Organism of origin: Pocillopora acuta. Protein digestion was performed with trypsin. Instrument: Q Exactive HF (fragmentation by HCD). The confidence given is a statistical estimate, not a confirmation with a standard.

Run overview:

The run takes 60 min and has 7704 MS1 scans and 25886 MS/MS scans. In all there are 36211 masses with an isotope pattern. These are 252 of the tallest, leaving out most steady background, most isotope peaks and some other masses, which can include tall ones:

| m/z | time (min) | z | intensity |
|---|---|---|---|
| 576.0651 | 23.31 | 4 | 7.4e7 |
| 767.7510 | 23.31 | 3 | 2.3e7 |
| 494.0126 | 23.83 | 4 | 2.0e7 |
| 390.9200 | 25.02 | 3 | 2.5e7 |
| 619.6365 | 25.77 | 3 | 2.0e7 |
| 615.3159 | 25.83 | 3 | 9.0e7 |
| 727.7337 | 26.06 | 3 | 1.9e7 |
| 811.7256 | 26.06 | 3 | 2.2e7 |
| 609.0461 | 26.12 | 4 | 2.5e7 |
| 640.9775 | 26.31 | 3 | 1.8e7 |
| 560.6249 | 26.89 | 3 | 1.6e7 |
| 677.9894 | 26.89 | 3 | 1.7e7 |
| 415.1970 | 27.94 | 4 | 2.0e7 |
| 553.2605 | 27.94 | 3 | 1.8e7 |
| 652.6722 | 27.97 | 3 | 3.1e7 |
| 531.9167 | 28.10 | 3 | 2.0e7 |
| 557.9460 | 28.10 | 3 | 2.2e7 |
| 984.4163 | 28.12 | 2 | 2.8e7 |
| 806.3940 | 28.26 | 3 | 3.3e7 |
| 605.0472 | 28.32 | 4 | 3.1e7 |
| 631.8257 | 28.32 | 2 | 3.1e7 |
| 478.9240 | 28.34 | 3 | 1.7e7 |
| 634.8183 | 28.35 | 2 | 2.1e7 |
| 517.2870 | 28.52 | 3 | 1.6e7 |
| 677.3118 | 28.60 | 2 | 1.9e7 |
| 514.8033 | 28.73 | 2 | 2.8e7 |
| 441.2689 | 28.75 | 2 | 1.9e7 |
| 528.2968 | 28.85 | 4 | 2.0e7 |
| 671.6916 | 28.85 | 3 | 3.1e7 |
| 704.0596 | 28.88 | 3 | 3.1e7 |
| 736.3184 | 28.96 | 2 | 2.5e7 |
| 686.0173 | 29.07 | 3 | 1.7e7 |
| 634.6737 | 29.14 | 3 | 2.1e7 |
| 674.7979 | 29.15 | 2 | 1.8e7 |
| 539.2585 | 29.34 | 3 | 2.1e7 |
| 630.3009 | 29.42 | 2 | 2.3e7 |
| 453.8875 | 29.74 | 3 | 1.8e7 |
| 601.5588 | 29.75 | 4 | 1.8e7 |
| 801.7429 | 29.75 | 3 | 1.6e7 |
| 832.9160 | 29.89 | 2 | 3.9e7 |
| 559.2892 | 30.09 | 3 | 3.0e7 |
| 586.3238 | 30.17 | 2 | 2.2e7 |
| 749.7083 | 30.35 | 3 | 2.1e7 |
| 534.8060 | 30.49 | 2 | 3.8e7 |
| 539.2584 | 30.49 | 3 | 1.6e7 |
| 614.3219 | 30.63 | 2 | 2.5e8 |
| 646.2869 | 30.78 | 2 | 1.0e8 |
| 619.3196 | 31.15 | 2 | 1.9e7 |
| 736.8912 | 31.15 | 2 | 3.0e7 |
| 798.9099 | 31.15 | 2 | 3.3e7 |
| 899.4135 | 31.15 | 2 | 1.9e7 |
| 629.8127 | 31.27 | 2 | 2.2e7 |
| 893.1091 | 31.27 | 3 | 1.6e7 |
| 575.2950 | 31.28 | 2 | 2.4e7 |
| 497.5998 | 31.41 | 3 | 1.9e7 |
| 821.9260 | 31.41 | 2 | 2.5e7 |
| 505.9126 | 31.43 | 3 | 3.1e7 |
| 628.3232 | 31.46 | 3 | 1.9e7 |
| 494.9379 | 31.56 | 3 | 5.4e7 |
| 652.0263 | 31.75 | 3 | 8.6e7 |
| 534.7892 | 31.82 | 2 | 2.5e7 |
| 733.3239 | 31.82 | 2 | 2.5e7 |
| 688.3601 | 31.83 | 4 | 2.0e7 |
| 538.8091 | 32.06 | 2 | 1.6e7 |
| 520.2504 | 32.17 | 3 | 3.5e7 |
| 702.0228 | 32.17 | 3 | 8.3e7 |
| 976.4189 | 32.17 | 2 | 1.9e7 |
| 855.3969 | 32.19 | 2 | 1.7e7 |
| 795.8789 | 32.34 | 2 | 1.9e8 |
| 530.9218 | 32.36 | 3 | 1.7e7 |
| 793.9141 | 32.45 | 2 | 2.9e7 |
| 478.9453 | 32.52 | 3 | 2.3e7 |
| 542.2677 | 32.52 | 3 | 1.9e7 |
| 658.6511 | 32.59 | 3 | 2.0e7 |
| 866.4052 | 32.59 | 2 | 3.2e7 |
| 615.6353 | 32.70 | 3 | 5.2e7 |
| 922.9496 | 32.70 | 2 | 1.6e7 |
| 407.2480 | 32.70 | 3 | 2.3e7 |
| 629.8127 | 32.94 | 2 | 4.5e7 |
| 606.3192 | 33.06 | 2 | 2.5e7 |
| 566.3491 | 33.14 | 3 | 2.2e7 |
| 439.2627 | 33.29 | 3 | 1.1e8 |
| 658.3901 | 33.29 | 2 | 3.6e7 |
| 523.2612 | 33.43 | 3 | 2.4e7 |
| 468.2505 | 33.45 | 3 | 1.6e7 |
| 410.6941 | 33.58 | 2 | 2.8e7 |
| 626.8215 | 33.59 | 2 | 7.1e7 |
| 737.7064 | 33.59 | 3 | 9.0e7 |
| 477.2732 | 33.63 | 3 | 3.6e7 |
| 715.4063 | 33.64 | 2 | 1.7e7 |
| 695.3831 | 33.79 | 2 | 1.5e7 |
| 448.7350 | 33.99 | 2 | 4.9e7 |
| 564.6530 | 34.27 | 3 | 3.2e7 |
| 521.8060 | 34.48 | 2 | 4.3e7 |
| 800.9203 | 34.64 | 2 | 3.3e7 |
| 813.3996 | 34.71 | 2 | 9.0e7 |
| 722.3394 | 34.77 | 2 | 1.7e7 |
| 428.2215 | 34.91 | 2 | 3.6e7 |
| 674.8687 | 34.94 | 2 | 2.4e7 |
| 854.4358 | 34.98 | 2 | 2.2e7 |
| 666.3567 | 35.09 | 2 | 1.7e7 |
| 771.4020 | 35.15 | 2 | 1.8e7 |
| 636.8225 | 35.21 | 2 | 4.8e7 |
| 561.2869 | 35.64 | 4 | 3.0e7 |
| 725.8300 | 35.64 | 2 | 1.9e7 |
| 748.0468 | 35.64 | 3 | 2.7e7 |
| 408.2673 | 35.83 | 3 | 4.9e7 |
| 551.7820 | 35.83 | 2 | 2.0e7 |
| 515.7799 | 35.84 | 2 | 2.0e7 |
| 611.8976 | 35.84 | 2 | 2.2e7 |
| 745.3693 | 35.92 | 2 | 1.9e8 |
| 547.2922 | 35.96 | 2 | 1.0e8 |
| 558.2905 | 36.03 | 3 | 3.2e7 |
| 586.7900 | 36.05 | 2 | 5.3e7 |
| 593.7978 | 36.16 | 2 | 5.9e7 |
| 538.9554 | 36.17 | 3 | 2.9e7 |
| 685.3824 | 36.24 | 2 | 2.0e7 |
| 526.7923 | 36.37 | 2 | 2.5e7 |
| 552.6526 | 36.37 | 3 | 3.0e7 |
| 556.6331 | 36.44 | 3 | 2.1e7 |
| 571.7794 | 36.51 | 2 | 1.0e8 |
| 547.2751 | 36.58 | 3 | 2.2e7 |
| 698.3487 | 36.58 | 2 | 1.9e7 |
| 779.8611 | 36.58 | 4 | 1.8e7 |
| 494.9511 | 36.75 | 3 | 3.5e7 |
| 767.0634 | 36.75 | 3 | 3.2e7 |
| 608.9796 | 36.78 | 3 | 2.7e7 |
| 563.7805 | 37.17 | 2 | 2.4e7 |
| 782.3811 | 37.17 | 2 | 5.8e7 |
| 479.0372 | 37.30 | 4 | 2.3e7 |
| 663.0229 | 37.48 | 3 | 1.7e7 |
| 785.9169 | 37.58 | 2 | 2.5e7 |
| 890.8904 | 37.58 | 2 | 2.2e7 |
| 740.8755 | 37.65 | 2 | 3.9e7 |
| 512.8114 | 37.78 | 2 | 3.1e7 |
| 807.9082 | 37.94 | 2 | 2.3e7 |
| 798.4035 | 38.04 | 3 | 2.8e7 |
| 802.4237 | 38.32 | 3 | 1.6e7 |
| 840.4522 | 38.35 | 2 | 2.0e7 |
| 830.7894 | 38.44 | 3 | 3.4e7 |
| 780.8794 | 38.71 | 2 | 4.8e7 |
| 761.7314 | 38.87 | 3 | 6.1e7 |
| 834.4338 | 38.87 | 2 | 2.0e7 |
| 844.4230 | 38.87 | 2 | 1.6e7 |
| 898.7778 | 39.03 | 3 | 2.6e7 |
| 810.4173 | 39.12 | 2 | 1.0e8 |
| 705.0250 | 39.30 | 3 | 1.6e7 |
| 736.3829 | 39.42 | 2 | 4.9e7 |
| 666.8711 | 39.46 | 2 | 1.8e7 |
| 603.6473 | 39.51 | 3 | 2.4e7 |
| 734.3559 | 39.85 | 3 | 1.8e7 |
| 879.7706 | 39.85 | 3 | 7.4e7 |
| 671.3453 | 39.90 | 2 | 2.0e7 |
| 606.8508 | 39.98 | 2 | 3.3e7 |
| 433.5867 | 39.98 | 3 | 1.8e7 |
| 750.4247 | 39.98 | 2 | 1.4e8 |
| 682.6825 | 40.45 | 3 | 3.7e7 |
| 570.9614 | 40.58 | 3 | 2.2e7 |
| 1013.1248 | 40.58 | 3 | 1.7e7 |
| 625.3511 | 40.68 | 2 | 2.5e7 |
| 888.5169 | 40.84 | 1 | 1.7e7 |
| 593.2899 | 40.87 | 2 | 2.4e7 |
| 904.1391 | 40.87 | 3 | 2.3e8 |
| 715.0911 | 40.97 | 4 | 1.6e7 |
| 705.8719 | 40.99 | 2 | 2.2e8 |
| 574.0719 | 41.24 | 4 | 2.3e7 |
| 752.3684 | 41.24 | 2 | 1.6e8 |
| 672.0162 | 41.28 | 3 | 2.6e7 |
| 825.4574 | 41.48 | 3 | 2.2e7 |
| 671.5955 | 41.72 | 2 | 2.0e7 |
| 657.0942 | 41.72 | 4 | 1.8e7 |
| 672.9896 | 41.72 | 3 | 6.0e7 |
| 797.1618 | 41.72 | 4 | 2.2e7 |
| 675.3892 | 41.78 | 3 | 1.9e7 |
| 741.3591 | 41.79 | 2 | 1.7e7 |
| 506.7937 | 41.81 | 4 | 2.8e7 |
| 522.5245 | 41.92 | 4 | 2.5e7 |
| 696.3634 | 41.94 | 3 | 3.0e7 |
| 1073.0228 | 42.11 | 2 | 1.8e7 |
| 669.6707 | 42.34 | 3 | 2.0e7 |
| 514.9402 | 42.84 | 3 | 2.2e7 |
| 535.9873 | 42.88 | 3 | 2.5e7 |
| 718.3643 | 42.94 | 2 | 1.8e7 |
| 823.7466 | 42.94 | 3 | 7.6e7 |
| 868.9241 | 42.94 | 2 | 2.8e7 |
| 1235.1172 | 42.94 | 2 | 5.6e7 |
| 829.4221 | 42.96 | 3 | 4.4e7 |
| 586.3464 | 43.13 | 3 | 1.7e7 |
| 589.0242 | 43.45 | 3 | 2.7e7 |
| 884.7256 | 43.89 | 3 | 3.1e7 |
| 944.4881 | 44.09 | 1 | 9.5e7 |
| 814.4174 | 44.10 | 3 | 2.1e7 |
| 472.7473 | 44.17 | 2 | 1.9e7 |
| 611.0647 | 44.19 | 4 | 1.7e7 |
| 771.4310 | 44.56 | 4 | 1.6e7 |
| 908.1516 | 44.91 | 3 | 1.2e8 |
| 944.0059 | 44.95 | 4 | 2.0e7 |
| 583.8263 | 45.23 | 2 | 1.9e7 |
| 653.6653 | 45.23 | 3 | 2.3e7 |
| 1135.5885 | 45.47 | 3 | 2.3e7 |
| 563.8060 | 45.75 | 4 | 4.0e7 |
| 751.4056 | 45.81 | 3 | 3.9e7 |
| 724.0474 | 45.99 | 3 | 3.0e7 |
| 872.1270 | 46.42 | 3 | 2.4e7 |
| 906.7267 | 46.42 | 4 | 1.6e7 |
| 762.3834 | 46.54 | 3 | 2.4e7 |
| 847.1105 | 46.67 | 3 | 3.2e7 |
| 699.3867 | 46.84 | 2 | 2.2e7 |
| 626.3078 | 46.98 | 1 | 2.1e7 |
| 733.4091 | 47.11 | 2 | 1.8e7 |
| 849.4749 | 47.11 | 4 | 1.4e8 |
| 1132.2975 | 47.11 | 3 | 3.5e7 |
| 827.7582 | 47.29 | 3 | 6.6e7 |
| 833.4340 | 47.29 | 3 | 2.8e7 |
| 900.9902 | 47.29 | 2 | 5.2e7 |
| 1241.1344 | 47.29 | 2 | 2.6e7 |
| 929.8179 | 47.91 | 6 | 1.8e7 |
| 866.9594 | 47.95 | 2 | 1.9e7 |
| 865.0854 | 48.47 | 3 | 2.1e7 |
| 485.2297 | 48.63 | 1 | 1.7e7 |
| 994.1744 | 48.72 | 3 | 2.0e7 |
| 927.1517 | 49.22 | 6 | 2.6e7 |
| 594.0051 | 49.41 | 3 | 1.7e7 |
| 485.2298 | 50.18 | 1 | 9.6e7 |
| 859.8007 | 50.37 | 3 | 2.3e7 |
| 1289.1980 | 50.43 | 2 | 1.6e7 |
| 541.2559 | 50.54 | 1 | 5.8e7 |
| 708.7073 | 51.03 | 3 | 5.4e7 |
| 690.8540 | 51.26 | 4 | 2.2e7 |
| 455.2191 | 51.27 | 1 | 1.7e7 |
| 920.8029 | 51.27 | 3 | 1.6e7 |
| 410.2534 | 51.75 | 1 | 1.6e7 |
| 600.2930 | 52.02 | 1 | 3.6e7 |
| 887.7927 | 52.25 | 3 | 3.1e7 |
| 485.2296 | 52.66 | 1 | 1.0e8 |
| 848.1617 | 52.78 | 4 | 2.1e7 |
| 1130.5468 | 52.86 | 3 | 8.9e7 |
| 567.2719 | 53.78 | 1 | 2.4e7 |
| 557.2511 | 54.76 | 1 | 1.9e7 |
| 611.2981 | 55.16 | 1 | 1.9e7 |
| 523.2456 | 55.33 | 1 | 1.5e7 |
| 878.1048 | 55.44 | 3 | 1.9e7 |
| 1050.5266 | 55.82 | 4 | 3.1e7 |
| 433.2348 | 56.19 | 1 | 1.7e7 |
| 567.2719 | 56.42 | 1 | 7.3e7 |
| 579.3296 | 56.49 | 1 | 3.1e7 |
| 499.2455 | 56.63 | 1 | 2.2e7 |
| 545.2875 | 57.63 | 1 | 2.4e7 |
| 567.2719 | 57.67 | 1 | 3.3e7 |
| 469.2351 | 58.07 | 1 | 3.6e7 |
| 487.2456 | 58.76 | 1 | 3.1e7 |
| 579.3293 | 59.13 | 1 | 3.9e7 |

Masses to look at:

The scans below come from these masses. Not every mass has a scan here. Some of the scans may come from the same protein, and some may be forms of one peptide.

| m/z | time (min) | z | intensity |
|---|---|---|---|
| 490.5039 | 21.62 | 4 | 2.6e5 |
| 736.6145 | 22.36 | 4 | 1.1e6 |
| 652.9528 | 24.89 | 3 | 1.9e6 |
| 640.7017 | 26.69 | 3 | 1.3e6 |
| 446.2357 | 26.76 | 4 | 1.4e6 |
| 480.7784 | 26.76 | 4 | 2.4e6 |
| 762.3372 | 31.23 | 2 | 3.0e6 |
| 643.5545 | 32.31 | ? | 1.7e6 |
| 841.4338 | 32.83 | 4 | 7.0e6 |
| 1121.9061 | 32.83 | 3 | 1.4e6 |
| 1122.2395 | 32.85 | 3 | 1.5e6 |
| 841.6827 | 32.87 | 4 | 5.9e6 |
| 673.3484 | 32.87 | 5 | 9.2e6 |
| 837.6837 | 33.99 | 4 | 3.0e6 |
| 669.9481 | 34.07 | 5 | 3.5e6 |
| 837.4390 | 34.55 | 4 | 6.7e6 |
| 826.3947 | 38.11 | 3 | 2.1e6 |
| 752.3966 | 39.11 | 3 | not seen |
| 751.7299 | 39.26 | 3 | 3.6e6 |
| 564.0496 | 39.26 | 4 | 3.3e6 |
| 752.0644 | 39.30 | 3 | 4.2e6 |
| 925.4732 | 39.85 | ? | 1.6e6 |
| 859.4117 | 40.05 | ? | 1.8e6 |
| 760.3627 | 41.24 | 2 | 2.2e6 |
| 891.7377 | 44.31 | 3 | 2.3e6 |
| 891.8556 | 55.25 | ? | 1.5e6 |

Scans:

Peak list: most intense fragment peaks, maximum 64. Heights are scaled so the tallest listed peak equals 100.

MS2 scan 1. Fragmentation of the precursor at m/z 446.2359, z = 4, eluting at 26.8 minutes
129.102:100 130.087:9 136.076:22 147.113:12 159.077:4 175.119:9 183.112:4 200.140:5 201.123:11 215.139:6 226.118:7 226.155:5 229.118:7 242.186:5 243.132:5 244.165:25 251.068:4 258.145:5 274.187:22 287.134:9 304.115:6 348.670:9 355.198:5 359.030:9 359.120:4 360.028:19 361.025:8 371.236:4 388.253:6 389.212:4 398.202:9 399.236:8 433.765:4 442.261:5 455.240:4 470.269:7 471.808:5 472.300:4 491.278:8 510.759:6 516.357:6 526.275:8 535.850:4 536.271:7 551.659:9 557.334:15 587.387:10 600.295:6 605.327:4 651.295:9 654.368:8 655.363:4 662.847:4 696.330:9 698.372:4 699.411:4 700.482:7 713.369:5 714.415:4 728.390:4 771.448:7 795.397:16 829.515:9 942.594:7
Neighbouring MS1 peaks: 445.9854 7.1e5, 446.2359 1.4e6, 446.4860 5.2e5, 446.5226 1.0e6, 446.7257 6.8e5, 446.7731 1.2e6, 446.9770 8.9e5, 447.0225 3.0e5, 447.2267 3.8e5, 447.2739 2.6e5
Identified fragments: 159.077 is b2, 175.119 is y1, 274.187 is y2, 287.134 is b3, 389.212 is y3, 433.765 is y7^2, 491.278 is y8^2, 526.275 is y4, 536.271 is b15^3, 605.327 is y10^2, 654.368 is y5, 662.847 is y11^2, 698.372 is y12^2, 795.397 is b15-NH3^2
Peptide: TGQVADDLDLVKHDVR selected as M+1 (99%)
From: EF-hand domain-containing protein (pdam_00008587, A0A3M6U831, Pocillopora damicornis)

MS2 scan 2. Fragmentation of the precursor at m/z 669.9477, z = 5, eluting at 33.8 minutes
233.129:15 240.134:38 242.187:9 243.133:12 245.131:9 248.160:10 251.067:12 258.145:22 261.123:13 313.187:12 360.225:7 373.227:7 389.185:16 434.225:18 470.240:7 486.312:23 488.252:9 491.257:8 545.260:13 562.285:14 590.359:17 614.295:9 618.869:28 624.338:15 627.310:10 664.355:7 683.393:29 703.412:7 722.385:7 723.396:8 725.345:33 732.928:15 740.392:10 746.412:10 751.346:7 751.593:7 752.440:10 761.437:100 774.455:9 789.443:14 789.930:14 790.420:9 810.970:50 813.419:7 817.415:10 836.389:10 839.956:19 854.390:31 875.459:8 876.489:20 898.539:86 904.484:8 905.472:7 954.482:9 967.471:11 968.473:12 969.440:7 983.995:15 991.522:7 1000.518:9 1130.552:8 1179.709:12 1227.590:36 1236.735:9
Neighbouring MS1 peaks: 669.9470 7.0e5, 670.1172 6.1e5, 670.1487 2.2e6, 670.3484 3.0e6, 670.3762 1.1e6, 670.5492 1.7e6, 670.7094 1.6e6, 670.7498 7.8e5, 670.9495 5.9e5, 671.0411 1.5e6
Identified fragments: 245.131 is b2, 248.160 is y2, 373.227 is b3, 434.225 is y4, 486.312 is b4, 545.260 is y5-NH3, 562.285 is y5, 614.295 is y10^2, 627.310 is internal-PGTDQK, 725.345 is y6, 836.389 is y7-H2O, 854.390 is y7, 875.459 is b7, 967.471 is y8, 968.473 is y8 13C, 983.995 is y17^2, 1227.590 is y10
Peptide: MLKIPYENVYKPGTDQKLPYIEYQGETK (99%)
From: GST C-terminal domain-containing protein (pdam_00007188, A0A3M6USA9, Pocillopora damicornis)

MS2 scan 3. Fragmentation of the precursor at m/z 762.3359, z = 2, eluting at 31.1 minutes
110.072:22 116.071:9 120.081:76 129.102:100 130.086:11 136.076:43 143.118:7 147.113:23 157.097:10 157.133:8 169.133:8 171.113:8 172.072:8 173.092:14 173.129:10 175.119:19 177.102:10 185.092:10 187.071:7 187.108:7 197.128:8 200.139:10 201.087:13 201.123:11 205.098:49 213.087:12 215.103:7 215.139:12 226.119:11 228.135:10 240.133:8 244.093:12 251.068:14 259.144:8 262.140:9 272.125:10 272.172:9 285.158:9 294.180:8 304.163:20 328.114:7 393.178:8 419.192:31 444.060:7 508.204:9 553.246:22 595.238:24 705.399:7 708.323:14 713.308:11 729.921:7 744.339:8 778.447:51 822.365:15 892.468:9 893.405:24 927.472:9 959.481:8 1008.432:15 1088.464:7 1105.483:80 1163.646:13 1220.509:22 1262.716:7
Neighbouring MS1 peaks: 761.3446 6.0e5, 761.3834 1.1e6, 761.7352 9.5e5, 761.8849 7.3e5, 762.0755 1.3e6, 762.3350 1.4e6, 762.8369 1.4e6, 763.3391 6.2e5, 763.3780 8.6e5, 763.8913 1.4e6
Identified fragments: 120.081 is F immonium, 129.102 is y1-H2O, 130.086 is y1-NH3, 147.113 is y1, 157.097 is internal-GV, 173.129 is internal-LS-CO, 177.102 is a2, 185.092 is internal-DP-CO, 187.071 is internal-DA, 187.108 is internal-VD-CO, 200.139 is internal-NL-CO, 201.123 is internal-LS, 205.098 is b2, 213.087 is internal-DP, 215.103 is internal-VD, 228.135 is internal-NL, 262.140 is y2, 272.125 is internal-GVD, 304.163 is b3, 328.114 is internal-DPD, 393.178 is y3, 419.192 is b4, 508.204 is y4, 553.246 is y10^2, 595.238 is y5, 708.323 is y6, 822.365 is y7, 893.405 is y8, 1008.432 is y9, 1088.464 is y10-NH3, 1105.483 is y10, 1220.509 is y11
Peptide: FGVDPDANLSDMDK (99%)
From: GST C-terminal domain-containing protein (pdam_00007188, A0A3M6USA9, Pocillopora damicornis)

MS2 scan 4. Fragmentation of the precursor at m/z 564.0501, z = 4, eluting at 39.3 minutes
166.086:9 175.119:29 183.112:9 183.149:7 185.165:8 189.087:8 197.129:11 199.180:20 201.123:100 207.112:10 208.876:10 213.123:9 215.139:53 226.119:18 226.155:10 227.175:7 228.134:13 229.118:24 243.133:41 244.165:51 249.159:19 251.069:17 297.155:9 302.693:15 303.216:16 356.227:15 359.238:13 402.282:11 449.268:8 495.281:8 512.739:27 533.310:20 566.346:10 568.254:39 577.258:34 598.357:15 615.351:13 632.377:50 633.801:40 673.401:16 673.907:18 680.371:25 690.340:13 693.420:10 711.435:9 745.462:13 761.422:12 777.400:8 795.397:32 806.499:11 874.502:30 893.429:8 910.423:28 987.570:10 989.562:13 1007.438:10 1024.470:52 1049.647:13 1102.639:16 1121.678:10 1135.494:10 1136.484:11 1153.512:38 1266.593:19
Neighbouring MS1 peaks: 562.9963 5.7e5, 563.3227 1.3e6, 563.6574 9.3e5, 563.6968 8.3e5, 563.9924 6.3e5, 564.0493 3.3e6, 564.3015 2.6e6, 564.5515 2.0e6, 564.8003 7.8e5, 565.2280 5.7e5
Identified fragments: 175.119 is y1, 199.180 is internal-IL-CO, 215.139 is internal-IE-CO, 227.175 is internal-IL, 228.134 is internal-QV, 243.133 is internal-IE, 249.159 is a2, 303.216 is y2, 356.227 is internal-KQV, 402.282 is y3, 512.739 is y8^2, 533.310 is b4, 568.254 is y9-H2O^2, 577.258 is y9^2, 632.377 is b5, 633.801 is y10^2, 680.371 is y5, 690.340 is y11^2, 745.462 is b6, 795.397 is y6, 874.502 is b7, 910.423 is y7, 1007.438 is y8-NH3, 1024.470 is y8, 1135.494 is y9-H2O, 1136.484 is y9-NH3, 1153.512 is y9, 1266.593 is y10
Peptide: YLKQVIEILENDDDYVKR (99%)
From: EF-hand domain-containing protein (pdam_00008587, A0A3M6U831, Pocillopora damicornis)

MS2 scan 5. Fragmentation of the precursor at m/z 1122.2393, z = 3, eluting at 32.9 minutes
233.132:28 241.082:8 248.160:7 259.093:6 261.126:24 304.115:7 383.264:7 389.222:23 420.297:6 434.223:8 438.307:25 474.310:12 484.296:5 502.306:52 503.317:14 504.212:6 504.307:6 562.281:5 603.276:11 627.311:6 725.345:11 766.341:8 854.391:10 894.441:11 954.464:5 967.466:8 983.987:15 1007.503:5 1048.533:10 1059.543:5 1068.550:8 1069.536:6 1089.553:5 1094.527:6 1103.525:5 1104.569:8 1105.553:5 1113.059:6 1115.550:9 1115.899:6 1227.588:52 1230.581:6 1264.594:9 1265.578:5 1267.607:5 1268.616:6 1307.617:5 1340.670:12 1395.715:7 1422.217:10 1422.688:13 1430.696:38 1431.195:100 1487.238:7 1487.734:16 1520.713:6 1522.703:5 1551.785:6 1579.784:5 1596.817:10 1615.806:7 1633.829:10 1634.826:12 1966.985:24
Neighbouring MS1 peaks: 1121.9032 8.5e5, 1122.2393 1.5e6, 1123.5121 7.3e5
Identified fragments: 233.132 is a2, 248.160 is y2, 261.126 is b2, 389.222 is b3, 434.223 is y4, 438.307 is b4-CH4SO, 474.310 is a4, 484.296 is b4-H2O, 502.306 is b4, 562.281 is y5, 627.311 is internal-PGTDQK, 725.345 is y6, 854.391 is y7, 967.466 is y8, 983.987 is y17^2, 1059.543 is b18-H2O^2, 1068.550 is b18^2, 1105.553 is b9, 1115.550 is prec-H2O^3, 1115.899 is prec-NH3^3, 1227.588 is y10, 1268.616 is b10, 1340.670 is y11, 1422.688 is y24-NH3^2, 1431.195 is y24^2, 1487.734 is y25^2, 1551.785 is y26^2, 1579.784 is y13-NH3, 1596.817 is y13, 1633.829 is b14-H2O, 1634.826 is b14-NH3, 1966.985 is y17
Peptide: M(ox)LKIPYEN(deam)VYKPGTDQKLPYIEYQGETK selected as M+2 (90%)
From: GST C-terminal domain-containing protein (pdam_00007188, A0A3M6USA9, Pocillopora damicornis)

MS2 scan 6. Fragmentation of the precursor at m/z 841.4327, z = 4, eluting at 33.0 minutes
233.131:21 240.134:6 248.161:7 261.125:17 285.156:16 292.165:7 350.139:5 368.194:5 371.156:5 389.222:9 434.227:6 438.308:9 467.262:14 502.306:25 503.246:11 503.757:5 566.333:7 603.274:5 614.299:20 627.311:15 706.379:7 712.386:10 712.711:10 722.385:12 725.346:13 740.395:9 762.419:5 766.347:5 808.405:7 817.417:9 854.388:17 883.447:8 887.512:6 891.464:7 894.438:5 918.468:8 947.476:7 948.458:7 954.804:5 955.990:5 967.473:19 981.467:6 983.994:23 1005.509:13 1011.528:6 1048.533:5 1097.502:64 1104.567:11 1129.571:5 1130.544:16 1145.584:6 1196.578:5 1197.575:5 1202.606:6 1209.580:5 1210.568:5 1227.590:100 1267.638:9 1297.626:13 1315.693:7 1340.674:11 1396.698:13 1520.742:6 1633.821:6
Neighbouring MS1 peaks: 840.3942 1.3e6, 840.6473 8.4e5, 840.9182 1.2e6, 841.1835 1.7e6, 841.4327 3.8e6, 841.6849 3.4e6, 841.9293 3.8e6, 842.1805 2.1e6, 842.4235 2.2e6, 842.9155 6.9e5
Identified fragments: 233.131 is a2, 248.161 is y2, 261.125 is b2, 292.165 is internal-YK, 371.156 is internal-PGTD, 389.222 is b3, 434.227 is y4, 438.308 is b4-CH4SO, 502.306 is b4, 603.274 is internal-PYENV, 614.299 is y10^2, 627.311 is internal-PGTDQK, 712.386 is b18^3, 725.346 is y6, 762.419 is b6, 817.417 is b14-NH3^2, 854.388 is y7, 883.447 is b15^2, 891.464 is b7, 947.476 is b16^2, 967.473 is y8, 983.994 is y17^2, 1005.509 is b8, 1011.528 is b17^2, 1104.567 is b9, 1129.571 is y19^2, 1130.544 is y9, 1209.580 is y10-H2O, 1210.568 is y10-NH3, 1227.590 is y10, 1267.638 is b10, 1340.674 is y11, 1633.821 is b14-NH3
Peptide: M(ox)LKIPYENVYKPGTDQKLPYIEYQGETK selected as M+1 (99%)
From: GST C-terminal domain-containing protein (pdam_00007188, A0A3M6USA9, Pocillopora damicornis)

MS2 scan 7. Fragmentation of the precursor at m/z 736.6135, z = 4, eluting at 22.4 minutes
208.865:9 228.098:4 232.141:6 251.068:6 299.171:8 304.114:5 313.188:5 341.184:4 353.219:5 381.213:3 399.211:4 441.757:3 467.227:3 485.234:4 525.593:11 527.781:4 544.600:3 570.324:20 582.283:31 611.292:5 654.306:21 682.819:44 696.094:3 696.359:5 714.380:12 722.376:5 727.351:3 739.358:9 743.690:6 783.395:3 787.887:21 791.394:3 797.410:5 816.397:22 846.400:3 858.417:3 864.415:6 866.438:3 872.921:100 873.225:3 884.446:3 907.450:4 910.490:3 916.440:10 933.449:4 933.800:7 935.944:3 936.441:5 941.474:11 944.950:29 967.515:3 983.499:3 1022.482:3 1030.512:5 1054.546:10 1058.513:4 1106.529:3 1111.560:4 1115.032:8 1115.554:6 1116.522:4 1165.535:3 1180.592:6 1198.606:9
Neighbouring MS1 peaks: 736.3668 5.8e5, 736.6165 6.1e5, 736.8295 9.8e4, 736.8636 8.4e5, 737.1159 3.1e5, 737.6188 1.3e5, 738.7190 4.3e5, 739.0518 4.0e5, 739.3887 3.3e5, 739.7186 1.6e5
Identified fragments: nothing assigned
Peptide: unidentified

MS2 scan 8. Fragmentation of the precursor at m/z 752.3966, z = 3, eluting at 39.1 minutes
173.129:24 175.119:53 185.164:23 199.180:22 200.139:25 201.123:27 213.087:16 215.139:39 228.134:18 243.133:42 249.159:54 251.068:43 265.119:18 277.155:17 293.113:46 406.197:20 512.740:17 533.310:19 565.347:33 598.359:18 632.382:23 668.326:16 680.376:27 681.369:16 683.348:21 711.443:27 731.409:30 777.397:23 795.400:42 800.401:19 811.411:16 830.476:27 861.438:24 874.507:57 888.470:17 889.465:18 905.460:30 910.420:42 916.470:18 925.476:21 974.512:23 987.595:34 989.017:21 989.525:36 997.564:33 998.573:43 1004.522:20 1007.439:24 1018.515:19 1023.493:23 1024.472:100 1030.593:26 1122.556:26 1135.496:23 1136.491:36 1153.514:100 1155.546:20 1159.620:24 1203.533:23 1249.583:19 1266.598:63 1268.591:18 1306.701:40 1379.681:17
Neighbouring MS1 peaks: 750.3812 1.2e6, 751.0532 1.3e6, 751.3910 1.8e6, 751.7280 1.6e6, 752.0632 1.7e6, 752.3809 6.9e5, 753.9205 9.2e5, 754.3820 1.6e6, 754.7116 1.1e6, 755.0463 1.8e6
Identified fragments: 175.119 is y1, 200.139 is internal-QV-CO, 215.139 is internal-IE-CO, 228.134 is internal-QV, 243.133 is internal-IE, 249.159 is a2, 277.155 is b2, 512.740 is y8^2, 533.310 is b4, 565.347 is y4, 632.382 is b5, 680.376 is y5, 777.397 is y6-H2O, 795.400 is y6, 811.411 is y13^2, 874.507 is b7, 910.420 is y7, 987.595 is b8, 989.017 is y16^2, 989.525 is y16^2 13C, 1007.439 is y8-NH3, 1024.472 is y8, 1135.496 is y9-H2O, 1136.491 is y9-NH3, 1153.514 is y9, 1249.583 is y10-NH3, 1266.598 is y10, 1379.681 is y11
Peptide: YLKQVIEILENDDDYVKR selected as M+2 (99%)
From: EF-hand domain-containing protein (pdam_00008587, A0A3M6U831, Pocillopora damicornis)

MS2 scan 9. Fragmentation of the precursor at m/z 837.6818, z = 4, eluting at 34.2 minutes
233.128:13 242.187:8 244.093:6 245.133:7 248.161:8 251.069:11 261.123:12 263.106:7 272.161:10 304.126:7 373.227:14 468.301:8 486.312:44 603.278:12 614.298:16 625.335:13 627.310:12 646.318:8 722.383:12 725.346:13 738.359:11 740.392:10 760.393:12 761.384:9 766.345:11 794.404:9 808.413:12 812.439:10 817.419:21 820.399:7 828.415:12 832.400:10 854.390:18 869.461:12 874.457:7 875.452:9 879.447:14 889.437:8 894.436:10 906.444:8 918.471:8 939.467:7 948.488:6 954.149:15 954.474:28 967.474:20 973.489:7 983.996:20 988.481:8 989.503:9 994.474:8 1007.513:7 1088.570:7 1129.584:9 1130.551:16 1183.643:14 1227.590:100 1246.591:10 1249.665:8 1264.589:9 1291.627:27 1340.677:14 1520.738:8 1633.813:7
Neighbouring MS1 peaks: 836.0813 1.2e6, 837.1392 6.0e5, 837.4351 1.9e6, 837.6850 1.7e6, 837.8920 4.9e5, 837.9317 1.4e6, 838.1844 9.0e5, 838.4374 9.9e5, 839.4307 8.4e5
Identified fragments: 233.128 is internal-PY-CO, 242.187 is internal-LK, 244.093 is internal-EN, 245.133 is b2, 248.161 is y2, 261.123 is internal-PY, 373.227 is b3, 468.301 is b4-H2O, 486.312 is b4, 603.278 is internal-PYENV, 614.298 is y10^2, 627.310 is internal-PGTDQK, 725.346 is y6, 766.345 is internal-PYENVY, 854.390 is y7, 874.457 is b22^3, 939.467 is b16^2, 954.149 is y24^3, 967.474 is y8, 983.996 is y17^2, 989.503 is b8, 1088.570 is b9, 1129.584 is y19^2, 1130.551 is y9, 1227.590 is y10, 1291.627 is y22-H2O^2, 1340.677 is y11
Peptide: MLKIPYENVYKPGTDQKLPYIEYQGETK selected as M+2 (99%)
From: GST C-terminal domain-containing protein (pdam_00007188, A0A3M6USA9, Pocillopora damicornis)

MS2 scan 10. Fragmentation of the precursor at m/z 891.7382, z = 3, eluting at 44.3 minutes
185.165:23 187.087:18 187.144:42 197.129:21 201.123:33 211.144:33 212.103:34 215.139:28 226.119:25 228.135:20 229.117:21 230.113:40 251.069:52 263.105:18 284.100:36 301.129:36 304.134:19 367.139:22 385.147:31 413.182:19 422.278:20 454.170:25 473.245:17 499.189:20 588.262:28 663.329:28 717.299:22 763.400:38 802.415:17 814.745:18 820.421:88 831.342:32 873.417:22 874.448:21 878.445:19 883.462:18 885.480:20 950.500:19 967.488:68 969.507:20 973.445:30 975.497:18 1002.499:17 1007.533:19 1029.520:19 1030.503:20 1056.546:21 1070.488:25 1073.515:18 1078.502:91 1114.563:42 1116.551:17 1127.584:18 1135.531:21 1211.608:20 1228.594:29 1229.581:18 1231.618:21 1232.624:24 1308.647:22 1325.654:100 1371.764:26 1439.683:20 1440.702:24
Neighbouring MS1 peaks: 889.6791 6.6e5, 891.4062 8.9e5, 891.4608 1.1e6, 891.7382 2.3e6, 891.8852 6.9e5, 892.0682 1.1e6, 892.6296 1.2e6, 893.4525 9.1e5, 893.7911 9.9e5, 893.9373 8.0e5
Identified fragments: 385.147 is b3-H2O, 422.278 is y3, 499.189 is b4-H2O, 663.329 is y11^2, 763.400 is y6, 802.415 is y7-H2O, 820.421 is y7, 967.488 is y8, 973.445 is y16^2, 1078.502 is y18^2, 1114.563 is y9, 1135.531 is y19^2, 1228.594 is y10, 1308.647 is y11-NH3, 1325.654 is y11, 1439.683 is y12
Peptide: ESWNPLFDDENPNFFGPEDFKK selected as M+1 (99%)
From: EF-hand domain-containing protein (pdam_00008587, A0A3M6U831, Pocillopora damicornis)

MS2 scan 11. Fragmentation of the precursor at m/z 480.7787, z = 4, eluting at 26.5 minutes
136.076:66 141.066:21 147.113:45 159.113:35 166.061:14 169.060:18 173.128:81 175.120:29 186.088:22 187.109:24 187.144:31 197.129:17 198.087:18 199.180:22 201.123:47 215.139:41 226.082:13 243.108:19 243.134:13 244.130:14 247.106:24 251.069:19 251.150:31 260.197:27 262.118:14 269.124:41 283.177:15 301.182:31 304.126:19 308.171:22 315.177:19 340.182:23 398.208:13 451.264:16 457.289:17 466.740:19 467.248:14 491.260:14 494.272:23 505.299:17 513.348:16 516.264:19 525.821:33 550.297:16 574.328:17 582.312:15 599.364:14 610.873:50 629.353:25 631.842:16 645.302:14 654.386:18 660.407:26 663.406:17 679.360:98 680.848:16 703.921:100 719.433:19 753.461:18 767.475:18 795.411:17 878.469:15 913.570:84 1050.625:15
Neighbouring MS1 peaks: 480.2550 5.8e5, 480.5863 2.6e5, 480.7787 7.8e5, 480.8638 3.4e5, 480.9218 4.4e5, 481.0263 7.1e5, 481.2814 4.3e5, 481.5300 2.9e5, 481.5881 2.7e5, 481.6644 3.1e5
Identified fragments: 147.113 is y1, 169.060 is b2-NH3, 186.088 is b2, 187.144 is y3^2, 226.082 is b3-NH3, 243.108 is b3, 244.130 is internal-SVG, 260.197 is y2, 308.171 is internal-GIH, 457.289 is y8^2, 525.821 is y9^2, 610.873 is y11^2, 660.407 is y12^2, 703.921 is y13^2, 753.461 is y14^2, 913.570 is y8, 1050.625 is y9
Peptide: ANGATVSVGIHPSKVEIIK (99%)
From: KOW domain-containing protein (pdam_00007177, A0A3M6USA5, Pocillopora damicornis)

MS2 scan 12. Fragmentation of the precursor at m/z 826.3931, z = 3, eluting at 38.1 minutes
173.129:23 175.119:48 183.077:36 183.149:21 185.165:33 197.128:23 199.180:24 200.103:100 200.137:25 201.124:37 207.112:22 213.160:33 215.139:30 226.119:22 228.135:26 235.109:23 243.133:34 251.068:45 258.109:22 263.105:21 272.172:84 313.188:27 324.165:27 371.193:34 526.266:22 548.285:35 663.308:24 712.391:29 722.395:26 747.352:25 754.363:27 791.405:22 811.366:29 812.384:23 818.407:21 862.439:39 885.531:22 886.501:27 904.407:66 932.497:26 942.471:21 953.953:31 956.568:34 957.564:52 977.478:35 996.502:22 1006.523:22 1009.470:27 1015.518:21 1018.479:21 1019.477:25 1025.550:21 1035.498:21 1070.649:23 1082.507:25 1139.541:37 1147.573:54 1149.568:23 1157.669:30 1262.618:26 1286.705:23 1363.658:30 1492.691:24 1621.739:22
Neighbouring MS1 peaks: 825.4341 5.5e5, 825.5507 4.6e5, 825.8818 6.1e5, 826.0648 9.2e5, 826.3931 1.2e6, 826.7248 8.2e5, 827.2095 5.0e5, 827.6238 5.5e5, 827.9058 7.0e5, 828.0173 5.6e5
Identified fragments: 175.119 is y1, 183.077 is b2-NH3, 200.103 is b2, 215.139 is internal-LE-CO, 228.135 is internal-QV, 235.109 is internal-DF-CO, 243.133 is internal-LE, 258.109 is internal-EQ, 263.105 is internal-DF, 272.172 is y2, 313.188 is b3, 371.193 is internal-QLE, 548.285 is y4, 663.308 is y5, 791.405 is y6, 811.366 is y14^2, 862.439 is y7, 904.407 is y15^2, 953.953 is y16^2, 977.478 is y8, 1009.470 is y17-NH3^2, 1082.507 is y18^2, 1147.573 is y10, 1262.618 is y11, 1363.658 is y12, 1492.691 is y13, 1621.739 is y14
Peptide: AQLEQVWEETDGLDAKDFEPR selected as M+1 (95%)
From: EF-hand domain-containing protein (pdam_00008587, A0A3M6U831, Pocillopora damicornis)

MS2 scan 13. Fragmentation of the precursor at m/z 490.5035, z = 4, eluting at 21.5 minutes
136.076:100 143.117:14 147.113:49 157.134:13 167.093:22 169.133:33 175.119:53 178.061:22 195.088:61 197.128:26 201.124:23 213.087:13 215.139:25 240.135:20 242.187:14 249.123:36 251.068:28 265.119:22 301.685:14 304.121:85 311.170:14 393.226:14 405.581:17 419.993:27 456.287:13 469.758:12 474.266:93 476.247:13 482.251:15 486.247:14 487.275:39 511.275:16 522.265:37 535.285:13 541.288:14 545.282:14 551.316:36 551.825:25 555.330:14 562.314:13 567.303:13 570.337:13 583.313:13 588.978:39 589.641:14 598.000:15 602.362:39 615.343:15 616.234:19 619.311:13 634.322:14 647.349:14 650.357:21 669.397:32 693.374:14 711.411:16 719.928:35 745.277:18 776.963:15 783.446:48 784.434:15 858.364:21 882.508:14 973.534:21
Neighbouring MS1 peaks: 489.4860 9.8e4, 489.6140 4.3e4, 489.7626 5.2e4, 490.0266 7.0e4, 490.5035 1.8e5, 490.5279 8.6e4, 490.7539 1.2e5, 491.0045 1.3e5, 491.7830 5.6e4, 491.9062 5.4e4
Identified fragments: 136.076 is Y immonium, 167.093 is a2, 175.119 is y1, 195.088 is b2, 301.685 is y5^2, 405.581 is y11^3, 474.266 is y4, 476.247 is y16^4, 486.247 is prec-NH3^4, 487.275 is y9^2, 551.316 is y10^2, 588.978 is y15^3, 602.362 is y5, 616.234 is b5, 745.277 is b6, 858.364 is b7, 973.534 is y9
Peptide: GHYEEELKSNGLKGLER (98%)
From: Septin (pdam_00002427, A0A3M6USK3, Pocillopora damicornis)

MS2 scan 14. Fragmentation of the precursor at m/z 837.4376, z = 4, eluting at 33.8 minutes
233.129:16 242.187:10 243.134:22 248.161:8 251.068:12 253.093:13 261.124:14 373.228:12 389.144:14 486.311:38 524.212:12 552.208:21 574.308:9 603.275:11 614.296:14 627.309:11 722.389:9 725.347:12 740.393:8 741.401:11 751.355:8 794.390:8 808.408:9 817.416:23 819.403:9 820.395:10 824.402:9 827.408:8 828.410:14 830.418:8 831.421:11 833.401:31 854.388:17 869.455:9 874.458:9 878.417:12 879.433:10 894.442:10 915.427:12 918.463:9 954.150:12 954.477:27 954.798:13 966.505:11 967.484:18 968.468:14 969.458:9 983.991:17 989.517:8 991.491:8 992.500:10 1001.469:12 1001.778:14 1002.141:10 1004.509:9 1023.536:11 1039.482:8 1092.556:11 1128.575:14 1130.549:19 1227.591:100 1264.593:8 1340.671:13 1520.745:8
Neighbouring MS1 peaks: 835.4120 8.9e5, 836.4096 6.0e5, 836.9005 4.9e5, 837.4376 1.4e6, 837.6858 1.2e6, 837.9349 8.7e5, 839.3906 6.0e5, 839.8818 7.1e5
Identified fragments: 248.161 is y2, 373.228 is b3, 486.311 is b4, 603.275 is internal-PYENV, 614.296 is y10^2, 627.309 is internal-PGTDQK, 725.347 is y6, 854.388 is y7, 874.458 is b22^3, 954.150 is y24^3, 954.477 is y24^3 13C, 967.484 is y8, 983.991 is y17^2, 989.517 is b8, 1130.549 is y9, 1227.591 is y10, 1340.671 is y11
Peptide: MLKIPYENVYKPGTDQKLPYIEYQGETK selected as M+1 (90%)
From: GST C-terminal domain-containing protein (pdam_00007188, A0A3M6USA9, Pocillopora damicornis)

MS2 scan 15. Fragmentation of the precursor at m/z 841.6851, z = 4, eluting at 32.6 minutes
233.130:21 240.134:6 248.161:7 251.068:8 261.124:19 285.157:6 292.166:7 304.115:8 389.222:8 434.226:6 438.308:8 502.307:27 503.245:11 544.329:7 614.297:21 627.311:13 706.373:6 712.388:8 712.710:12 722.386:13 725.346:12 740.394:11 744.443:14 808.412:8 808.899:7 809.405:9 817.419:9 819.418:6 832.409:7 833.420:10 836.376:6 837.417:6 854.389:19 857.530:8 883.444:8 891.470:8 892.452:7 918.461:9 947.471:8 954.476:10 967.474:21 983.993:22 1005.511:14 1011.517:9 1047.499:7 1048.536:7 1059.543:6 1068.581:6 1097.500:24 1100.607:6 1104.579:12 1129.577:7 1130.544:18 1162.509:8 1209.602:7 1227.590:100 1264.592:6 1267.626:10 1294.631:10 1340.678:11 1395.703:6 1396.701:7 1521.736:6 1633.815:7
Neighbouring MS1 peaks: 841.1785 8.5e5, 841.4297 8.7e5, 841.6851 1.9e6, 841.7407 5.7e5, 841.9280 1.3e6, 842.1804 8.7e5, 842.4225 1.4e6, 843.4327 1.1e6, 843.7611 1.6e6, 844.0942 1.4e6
Identified fragments: 233.130 is a2, 248.161 is y2, 261.124 is b2, 292.166 is internal-YK, 389.222 is b3, 434.226 is y4, 438.308 is b4-CH4SO, 502.307 is b4, 614.297 is y10^2, 627.311 is internal-PGTDQK, 712.388 is b18^3, 725.346 is y6, 817.419 is b14-NH3^2, 836.376 is y7-H2O, 854.389 is y7, 883.444 is b15^2, 891.470 is b7, 947.471 is b16^2, 967.474 is y8, 983.993 is y17^2, 1005.511 is b8, 1011.517 is b17^2, 1059.543 is b18-NH3^2, 1104.579 is b9, 1129.577 is y19^2, 1130.544 is y9, 1227.590 is y10, 1267.626 is b10, 1340.678 is y11, 1633.815 is b14-NH3
Peptide: M(ox)LKIPYENVYKPGTDQKLPYIEYQGETK selected as M+2 (99%)
From: GST C-terminal domain-containing protein (pdam_00007188, A0A3M6USA9, Pocillopora damicornis)

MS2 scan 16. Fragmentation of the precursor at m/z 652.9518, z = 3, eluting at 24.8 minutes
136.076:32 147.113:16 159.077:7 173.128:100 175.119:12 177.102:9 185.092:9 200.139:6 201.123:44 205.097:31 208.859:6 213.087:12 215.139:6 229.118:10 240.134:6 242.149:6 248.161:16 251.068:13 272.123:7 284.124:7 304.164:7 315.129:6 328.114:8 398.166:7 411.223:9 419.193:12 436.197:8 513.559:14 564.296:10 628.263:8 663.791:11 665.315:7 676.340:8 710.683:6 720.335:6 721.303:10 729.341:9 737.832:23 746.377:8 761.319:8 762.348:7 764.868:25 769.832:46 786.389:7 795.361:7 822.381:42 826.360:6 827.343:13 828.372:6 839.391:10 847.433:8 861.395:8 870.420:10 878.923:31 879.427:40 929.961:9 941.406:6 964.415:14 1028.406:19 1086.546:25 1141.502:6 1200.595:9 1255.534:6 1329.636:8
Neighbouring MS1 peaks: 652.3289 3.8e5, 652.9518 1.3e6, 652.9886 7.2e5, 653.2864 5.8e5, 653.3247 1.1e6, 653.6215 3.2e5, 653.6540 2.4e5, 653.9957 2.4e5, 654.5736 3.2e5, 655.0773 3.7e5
Against scan 3, the neutral mass is about 433.18 Da heavier. Shared peaks include scan 3's b2, b3 and b4. Shifted by that mass, divided by the ion's charge: that scan's y3 to 826.360 (y7 here), y5 to 1028.406 (y9 here), y6 to 1141.502 (y10 here), y7 to 1255.534 (y11 here), y10^2 to 769.832 (y14^2 here).
Identified fragments: 175.119 is y1, 177.102 is a2, 205.097 is b2, 272.123 is internal-GVD, 284.124 is internal-PDA, 304.164 is b3, 328.114 is internal-DPD, 398.166 is internal-PDAN, 419.193 is b4, 436.197 is y4, 564.296 is y5, 628.263 is y11^2, 663.791 is y12^2, 721.303 is y13^2, 737.832 is y14-CH4SO^2, 761.319 is b14^2, 769.832 is y14^2, 826.360 is y7, 827.343 is y15^2, 964.415 is y9-CH4SO, 1028.406 is y9, 1141.502 is y10, 1255.534 is y11
Peptide: FGVDPDANLSDM[+15.9949]DKACSR (90%)
From: GST C-terminal domain-containing protein (pdam_00007188, A0A3M6USA9, Pocillopora damicornis)
Probable co-eluting peptide: SLIDAQENPKDATYYTK (3+), giving 147.113 is y1, 201.123 is b2, 248.161 is y2, 411.223 is y3, 861.395 is y7, 1086.546 is y9, 1200.595 is y10, 1329.636 is y11

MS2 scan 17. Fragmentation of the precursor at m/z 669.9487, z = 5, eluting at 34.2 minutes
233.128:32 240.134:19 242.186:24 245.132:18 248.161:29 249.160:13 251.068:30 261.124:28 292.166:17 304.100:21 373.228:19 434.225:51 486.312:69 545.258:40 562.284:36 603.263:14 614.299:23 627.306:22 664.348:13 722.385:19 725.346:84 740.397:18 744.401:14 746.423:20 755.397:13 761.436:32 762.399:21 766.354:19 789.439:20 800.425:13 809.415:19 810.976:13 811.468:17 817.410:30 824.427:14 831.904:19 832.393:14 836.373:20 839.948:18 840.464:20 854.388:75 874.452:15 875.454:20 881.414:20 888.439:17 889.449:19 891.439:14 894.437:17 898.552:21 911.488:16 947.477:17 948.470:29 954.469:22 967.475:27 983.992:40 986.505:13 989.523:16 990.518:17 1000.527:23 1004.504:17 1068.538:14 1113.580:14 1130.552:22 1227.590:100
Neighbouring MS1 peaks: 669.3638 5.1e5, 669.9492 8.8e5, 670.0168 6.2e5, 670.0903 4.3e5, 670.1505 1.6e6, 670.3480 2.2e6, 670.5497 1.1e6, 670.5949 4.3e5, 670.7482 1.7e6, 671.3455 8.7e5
Same precursor as scan 2 and at about the same time. Shared peaks include that scan's y4, y5, y6, y7, y8, y10, y10^2 and y17^2.
Identified fragments: 233.128 is internal-PY-CO, 242.186 is internal-LK, 245.132 is b2, 248.161 is y2, 261.124 is internal-PY, 292.166 is internal-YK, 373.228 is b3, 434.225 is y4, 486.312 is b4, 545.258 is y5-NH3, 562.284 is y5, 614.299 is y10^2, 627.306 is internal-PGTDQK, 725.346 is y6, 746.423 is b6, 809.415 is b14-NH3^2, 824.427 is y21^3, 836.373 is y7-H2O, 854.388 is y7, 874.452 is b22^3, 967.475 is y8, 983.992 is y17^2, 989.523 is b8, 990.518 is b25^3, 1130.552 is y9, 1227.590 is y10
Peptide: MLKIPYENVYKPGTDQKLPYIEYQGETK (99%)
From: GST C-terminal domain-containing protein (pdam_00007188, A0A3M6USA9, Pocillopora damicornis)

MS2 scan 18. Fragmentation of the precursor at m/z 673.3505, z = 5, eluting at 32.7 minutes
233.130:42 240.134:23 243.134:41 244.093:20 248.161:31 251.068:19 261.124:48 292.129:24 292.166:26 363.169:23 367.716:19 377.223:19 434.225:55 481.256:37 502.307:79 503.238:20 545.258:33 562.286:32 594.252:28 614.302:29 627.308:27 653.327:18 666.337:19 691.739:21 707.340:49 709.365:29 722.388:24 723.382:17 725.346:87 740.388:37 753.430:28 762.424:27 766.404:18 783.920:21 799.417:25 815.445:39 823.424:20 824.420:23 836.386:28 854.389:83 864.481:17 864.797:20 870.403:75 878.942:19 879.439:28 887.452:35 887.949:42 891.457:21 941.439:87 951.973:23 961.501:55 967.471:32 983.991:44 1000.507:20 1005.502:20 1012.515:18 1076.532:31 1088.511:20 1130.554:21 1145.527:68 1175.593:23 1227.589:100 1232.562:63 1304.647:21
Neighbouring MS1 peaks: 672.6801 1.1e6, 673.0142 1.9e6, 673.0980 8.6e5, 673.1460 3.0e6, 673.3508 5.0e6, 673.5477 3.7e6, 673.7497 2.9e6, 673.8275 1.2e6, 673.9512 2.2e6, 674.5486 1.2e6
Identified fragments: 233.130 is a2, 243.134 is internal-IE, 244.093 is internal-EN, 248.161 is y2, 261.124 is b2, 292.129 is internal-YQ, 292.166 is internal-YK, 434.225 is y4, 502.307 is b4, 545.258 is y5-NH3, 562.286 is y5, 614.302 is y10^2, 627.308 is internal-PGTDQK, 707.340 is y6-H2O, 725.346 is y6, 762.424 is b6, 766.404 is b13-H2O^2, 824.420 is y21^3, 836.386 is y7-H2O, 854.389 is y7, 891.457 is b7, 967.471 is y8, 983.991 is y17^2, 1005.502 is b8, 1227.589 is y10
Peptide: M(ox)LKIPYENVYKPGTDQKLPYIEYQGETK selected as M+1 (98%)
From: GST C-terminal domain-containing protein (pdam_00007188, A0A3M6USA9, Pocillopora damicornis)

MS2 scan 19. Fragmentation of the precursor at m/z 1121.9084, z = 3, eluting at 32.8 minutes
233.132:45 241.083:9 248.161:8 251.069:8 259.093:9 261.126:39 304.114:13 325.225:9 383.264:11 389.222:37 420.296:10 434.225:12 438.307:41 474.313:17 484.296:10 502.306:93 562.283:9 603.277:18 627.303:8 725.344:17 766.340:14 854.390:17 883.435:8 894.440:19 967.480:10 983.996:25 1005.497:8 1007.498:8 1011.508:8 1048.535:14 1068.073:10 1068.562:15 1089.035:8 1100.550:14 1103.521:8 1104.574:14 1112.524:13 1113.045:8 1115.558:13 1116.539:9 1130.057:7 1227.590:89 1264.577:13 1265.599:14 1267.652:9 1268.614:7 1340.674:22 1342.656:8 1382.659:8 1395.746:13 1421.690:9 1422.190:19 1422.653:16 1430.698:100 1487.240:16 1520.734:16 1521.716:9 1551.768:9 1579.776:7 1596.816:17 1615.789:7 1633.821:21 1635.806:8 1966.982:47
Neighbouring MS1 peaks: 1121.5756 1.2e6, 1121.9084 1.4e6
Identified fragments: 233.132 is a2, 248.161 is y2, 261.126 is b2, 325.225 is b3-CH4SO, 389.222 is b3, 434.225 is y4, 438.307 is b4-CH4SO, 474.313 is a4, 484.296 is b4-H2O, 502.306 is b4, 562.283 is y5, 603.277 is internal-PYENV, 725.344 is y6, 766.340 is internal-PYENVY, 854.390 is y7, 883.435 is b15^2, 967.480 is y8, 983.996 is y17^2, 1005.497 is b8, 1011.508 is b17^2, 1068.073 is b18^2, 1104.574 is b9, 1112.524 is y9-H2O, 1115.558 is prec-NH3^3, 1227.590 is y10, 1267.652 is b10, 1340.674 is y11, 1395.746 is b11, 1421.690 is y24-H2O^2, 1422.190 is y24-NH3^2, 1430.698 is y24^2, 1487.240 is y25^2, 1579.776 is y13-NH3, 1596.816 is y13, 1633.821 is b14-NH3, 1966.982 is y17
Peptide: M(ox)LKIPYENVYKPGTDQKLPYIEYQGETK selected as M+2 (99%)
From: GST C-terminal domain-containing protein (pdam_00007188, A0A3M6USA9, Pocillopora damicornis)

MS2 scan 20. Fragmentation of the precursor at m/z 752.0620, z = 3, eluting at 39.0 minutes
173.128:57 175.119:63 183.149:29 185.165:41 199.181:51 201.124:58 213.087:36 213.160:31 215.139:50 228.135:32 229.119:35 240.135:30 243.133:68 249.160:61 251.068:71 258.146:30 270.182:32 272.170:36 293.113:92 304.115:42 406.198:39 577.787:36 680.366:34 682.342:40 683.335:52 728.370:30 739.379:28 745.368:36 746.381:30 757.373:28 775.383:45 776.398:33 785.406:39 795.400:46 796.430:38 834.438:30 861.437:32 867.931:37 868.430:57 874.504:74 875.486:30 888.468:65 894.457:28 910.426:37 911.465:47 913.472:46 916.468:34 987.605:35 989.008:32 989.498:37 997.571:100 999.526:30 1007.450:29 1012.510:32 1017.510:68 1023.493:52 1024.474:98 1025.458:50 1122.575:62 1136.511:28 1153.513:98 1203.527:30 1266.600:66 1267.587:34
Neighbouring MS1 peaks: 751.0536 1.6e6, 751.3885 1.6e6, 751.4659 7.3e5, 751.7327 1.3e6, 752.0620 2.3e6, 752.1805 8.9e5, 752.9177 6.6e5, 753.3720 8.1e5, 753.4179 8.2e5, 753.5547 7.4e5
Identified fragments: 175.119 is y1, 249.160 is a2, 680.366 is y5, 795.400 is y6, 874.504 is b7, 910.426 is y7, 916.468 is y15-NH3^2, 989.008 is y16^2, 1007.450 is y8-NH3, 1024.474 is y8, 1153.513 is y9, 1266.600 is y10
Peptide: YLKQVIEILENDDDYVKR selected as M+1 (95%)
From: EF-hand domain-containing protein (pdam_00008587, A0A3M6U831, Pocillopora damicornis)

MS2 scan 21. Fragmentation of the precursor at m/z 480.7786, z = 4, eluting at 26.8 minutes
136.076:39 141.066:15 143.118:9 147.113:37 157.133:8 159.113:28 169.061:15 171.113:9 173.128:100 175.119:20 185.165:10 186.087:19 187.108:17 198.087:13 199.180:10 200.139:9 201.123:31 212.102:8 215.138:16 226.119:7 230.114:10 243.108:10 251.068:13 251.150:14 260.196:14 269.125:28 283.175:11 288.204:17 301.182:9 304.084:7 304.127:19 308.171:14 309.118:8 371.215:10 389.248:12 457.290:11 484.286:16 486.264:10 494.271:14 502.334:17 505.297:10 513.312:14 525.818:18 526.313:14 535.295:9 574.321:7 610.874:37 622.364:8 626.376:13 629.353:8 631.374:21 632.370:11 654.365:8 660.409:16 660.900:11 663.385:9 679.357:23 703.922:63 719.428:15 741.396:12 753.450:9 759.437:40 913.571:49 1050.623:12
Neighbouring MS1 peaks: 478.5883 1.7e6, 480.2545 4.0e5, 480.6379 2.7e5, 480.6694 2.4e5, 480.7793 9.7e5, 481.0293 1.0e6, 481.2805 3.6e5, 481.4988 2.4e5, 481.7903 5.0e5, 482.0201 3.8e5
Same precursor as scan 11 and at about the same time. The peaks in common include scan 11's y8, y8^2, y9, y9^2, y11^2, y12^2, y13^2 and y14^2.
Identified fragments: 147.113 is y1, 169.061 is b2-NH3, 186.087 is b2, 212.102 is internal-GAT-H2O, 230.114 is internal-GAT, 243.108 is b3, 260.196 is y2, 308.171 is internal-GIH, 457.290 is y8^2, 525.818 is y9^2, 610.874 is y11^2, 660.409 is y12^2, 703.922 is y13^2, 753.450 is y14^2, 913.571 is y8, 1050.623 is y9
Peptide: ANGATVSVGIHPSKVEIIK (99%)
From: KOW domain-containing protein (pdam_00007177, A0A3M6USA5, Pocillopora damicornis)

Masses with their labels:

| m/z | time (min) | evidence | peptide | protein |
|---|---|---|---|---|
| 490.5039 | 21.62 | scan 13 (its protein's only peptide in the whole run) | GHYEEELKSNGLKGLER | Septin (A0A3M6USK3) (rests on one peptide) |
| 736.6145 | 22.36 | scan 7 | unlabelled | - |
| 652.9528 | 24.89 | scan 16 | FGVDPDANLSDM[+15.9949]DKACSR | GST C-terminal domain-containing protein (A0A3M6USA9) |
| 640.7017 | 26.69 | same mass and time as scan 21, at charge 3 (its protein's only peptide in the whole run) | ANGATVSVGIHPSKVEIIK | KOW domain-containing protein (A0A3M6USA5) (rests on one peptide) |
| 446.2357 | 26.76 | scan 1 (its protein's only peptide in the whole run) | TGQVADDLDLVKHDVR selected as M+1 | EF-hand domain-containing protein (A0A3M6U831) (rests on one peptide) |
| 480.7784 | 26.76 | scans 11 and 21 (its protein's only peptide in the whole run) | ANGATVSVGIHPSKVEIIK | KOW domain-containing protein (A0A3M6USA5) (rests on one peptide) |
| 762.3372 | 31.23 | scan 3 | FGVDPDANLSDMDK | GST C-terminal domain-containing protein (A0A3M6USA9) |
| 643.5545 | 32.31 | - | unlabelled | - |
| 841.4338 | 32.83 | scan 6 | M(ox)LKIPYENVYKPGTDQKLPYIEYQGETK selected as M+1 | GST C-terminal domain-containing protein (A0A3M6USA9) |
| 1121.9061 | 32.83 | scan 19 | M(ox)LKIPYENVYKPGTDQKLPYIEYQGETK selected as M+2 | GST C-terminal domain-containing protein (A0A3M6USA9) |
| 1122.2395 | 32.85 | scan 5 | M(ox)LKIPYEN(deam)VYKPGTDQKLPYIEYQGETK selected as M+2 | GST C-terminal domain-containing protein (A0A3M6USA9) |
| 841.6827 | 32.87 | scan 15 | M(ox)LKIPYENVYKPGTDQKLPYIEYQGETK selected as M+2 | GST C-terminal domain-containing protein (A0A3M6USA9) |
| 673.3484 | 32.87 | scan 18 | M(ox)LKIPYENVYKPGTDQKLPYIEYQGETK selected as M+1 | GST C-terminal domain-containing protein (A0A3M6USA9) |
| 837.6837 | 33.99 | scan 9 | MLKIPYENVYKPGTDQKLPYIEYQGETK selected as M+2 | GST C-terminal domain-containing protein (A0A3M6USA9) |
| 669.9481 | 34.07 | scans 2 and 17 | MLKIPYENVYKPGTDQKLPYIEYQGETK | GST C-terminal domain-containing protein (A0A3M6USA9) |
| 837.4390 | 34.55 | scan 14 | MLKIPYENVYKPGTDQKLPYIEYQGETK selected as M+1 | GST C-terminal domain-containing protein (A0A3M6USA9) |
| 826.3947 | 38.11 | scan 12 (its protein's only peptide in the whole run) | AQLEQVWEETDGLDAKDFEPR selected as M+1 | EF-hand domain-containing protein (A0A3M6U831) (rests on one peptide) |
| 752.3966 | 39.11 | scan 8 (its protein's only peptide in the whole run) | YLKQVIEILENDDDYVKR selected as M+2 | EF-hand domain-containing protein (A0A3M6U831) (rests on one peptide) |
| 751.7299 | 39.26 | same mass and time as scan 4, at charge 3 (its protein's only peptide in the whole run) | YLKQVIEILENDDDYVKR | EF-hand domain-containing protein (A0A3M6U831) (rests on one peptide) |
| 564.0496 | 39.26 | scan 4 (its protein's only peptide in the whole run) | YLKQVIEILENDDDYVKR | EF-hand domain-containing protein (A0A3M6U831) (rests on one peptide) |
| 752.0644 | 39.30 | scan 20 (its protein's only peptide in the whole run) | YLKQVIEILENDDDYVKR selected as M+1 | EF-hand domain-containing protein (A0A3M6U831) (rests on one peptide) |
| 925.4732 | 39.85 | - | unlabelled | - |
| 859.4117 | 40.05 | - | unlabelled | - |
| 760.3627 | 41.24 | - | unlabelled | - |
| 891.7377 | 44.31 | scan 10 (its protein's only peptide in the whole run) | ESWNPLFDDENPNFFGPEDFKK selected as M+1 | EF-hand domain-containing protein (A0A3M6U831) (rests on one peptide) |
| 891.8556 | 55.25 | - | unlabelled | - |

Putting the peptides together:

- Scans 1, 4, 8, 10, 12 and 20: 4 peptides of EF-hand domain-containing protein (pdam_00008587, A0A3M6U831, Pocillopora damicornis). These scans cover residues 47-64, 75-90, 122-143 and 214-234 of its 405 residues.
- Scans 2, 3, 5, 6, 9, 14, 15, 16, 17, 18 and 19: 3 peptides of GST C-terminal domain-containing protein (pdam_00007188, A0A3M6USA9, Pocillopora damicornis). These scans cover residues 95-122 and 134-151 of its 411 residues.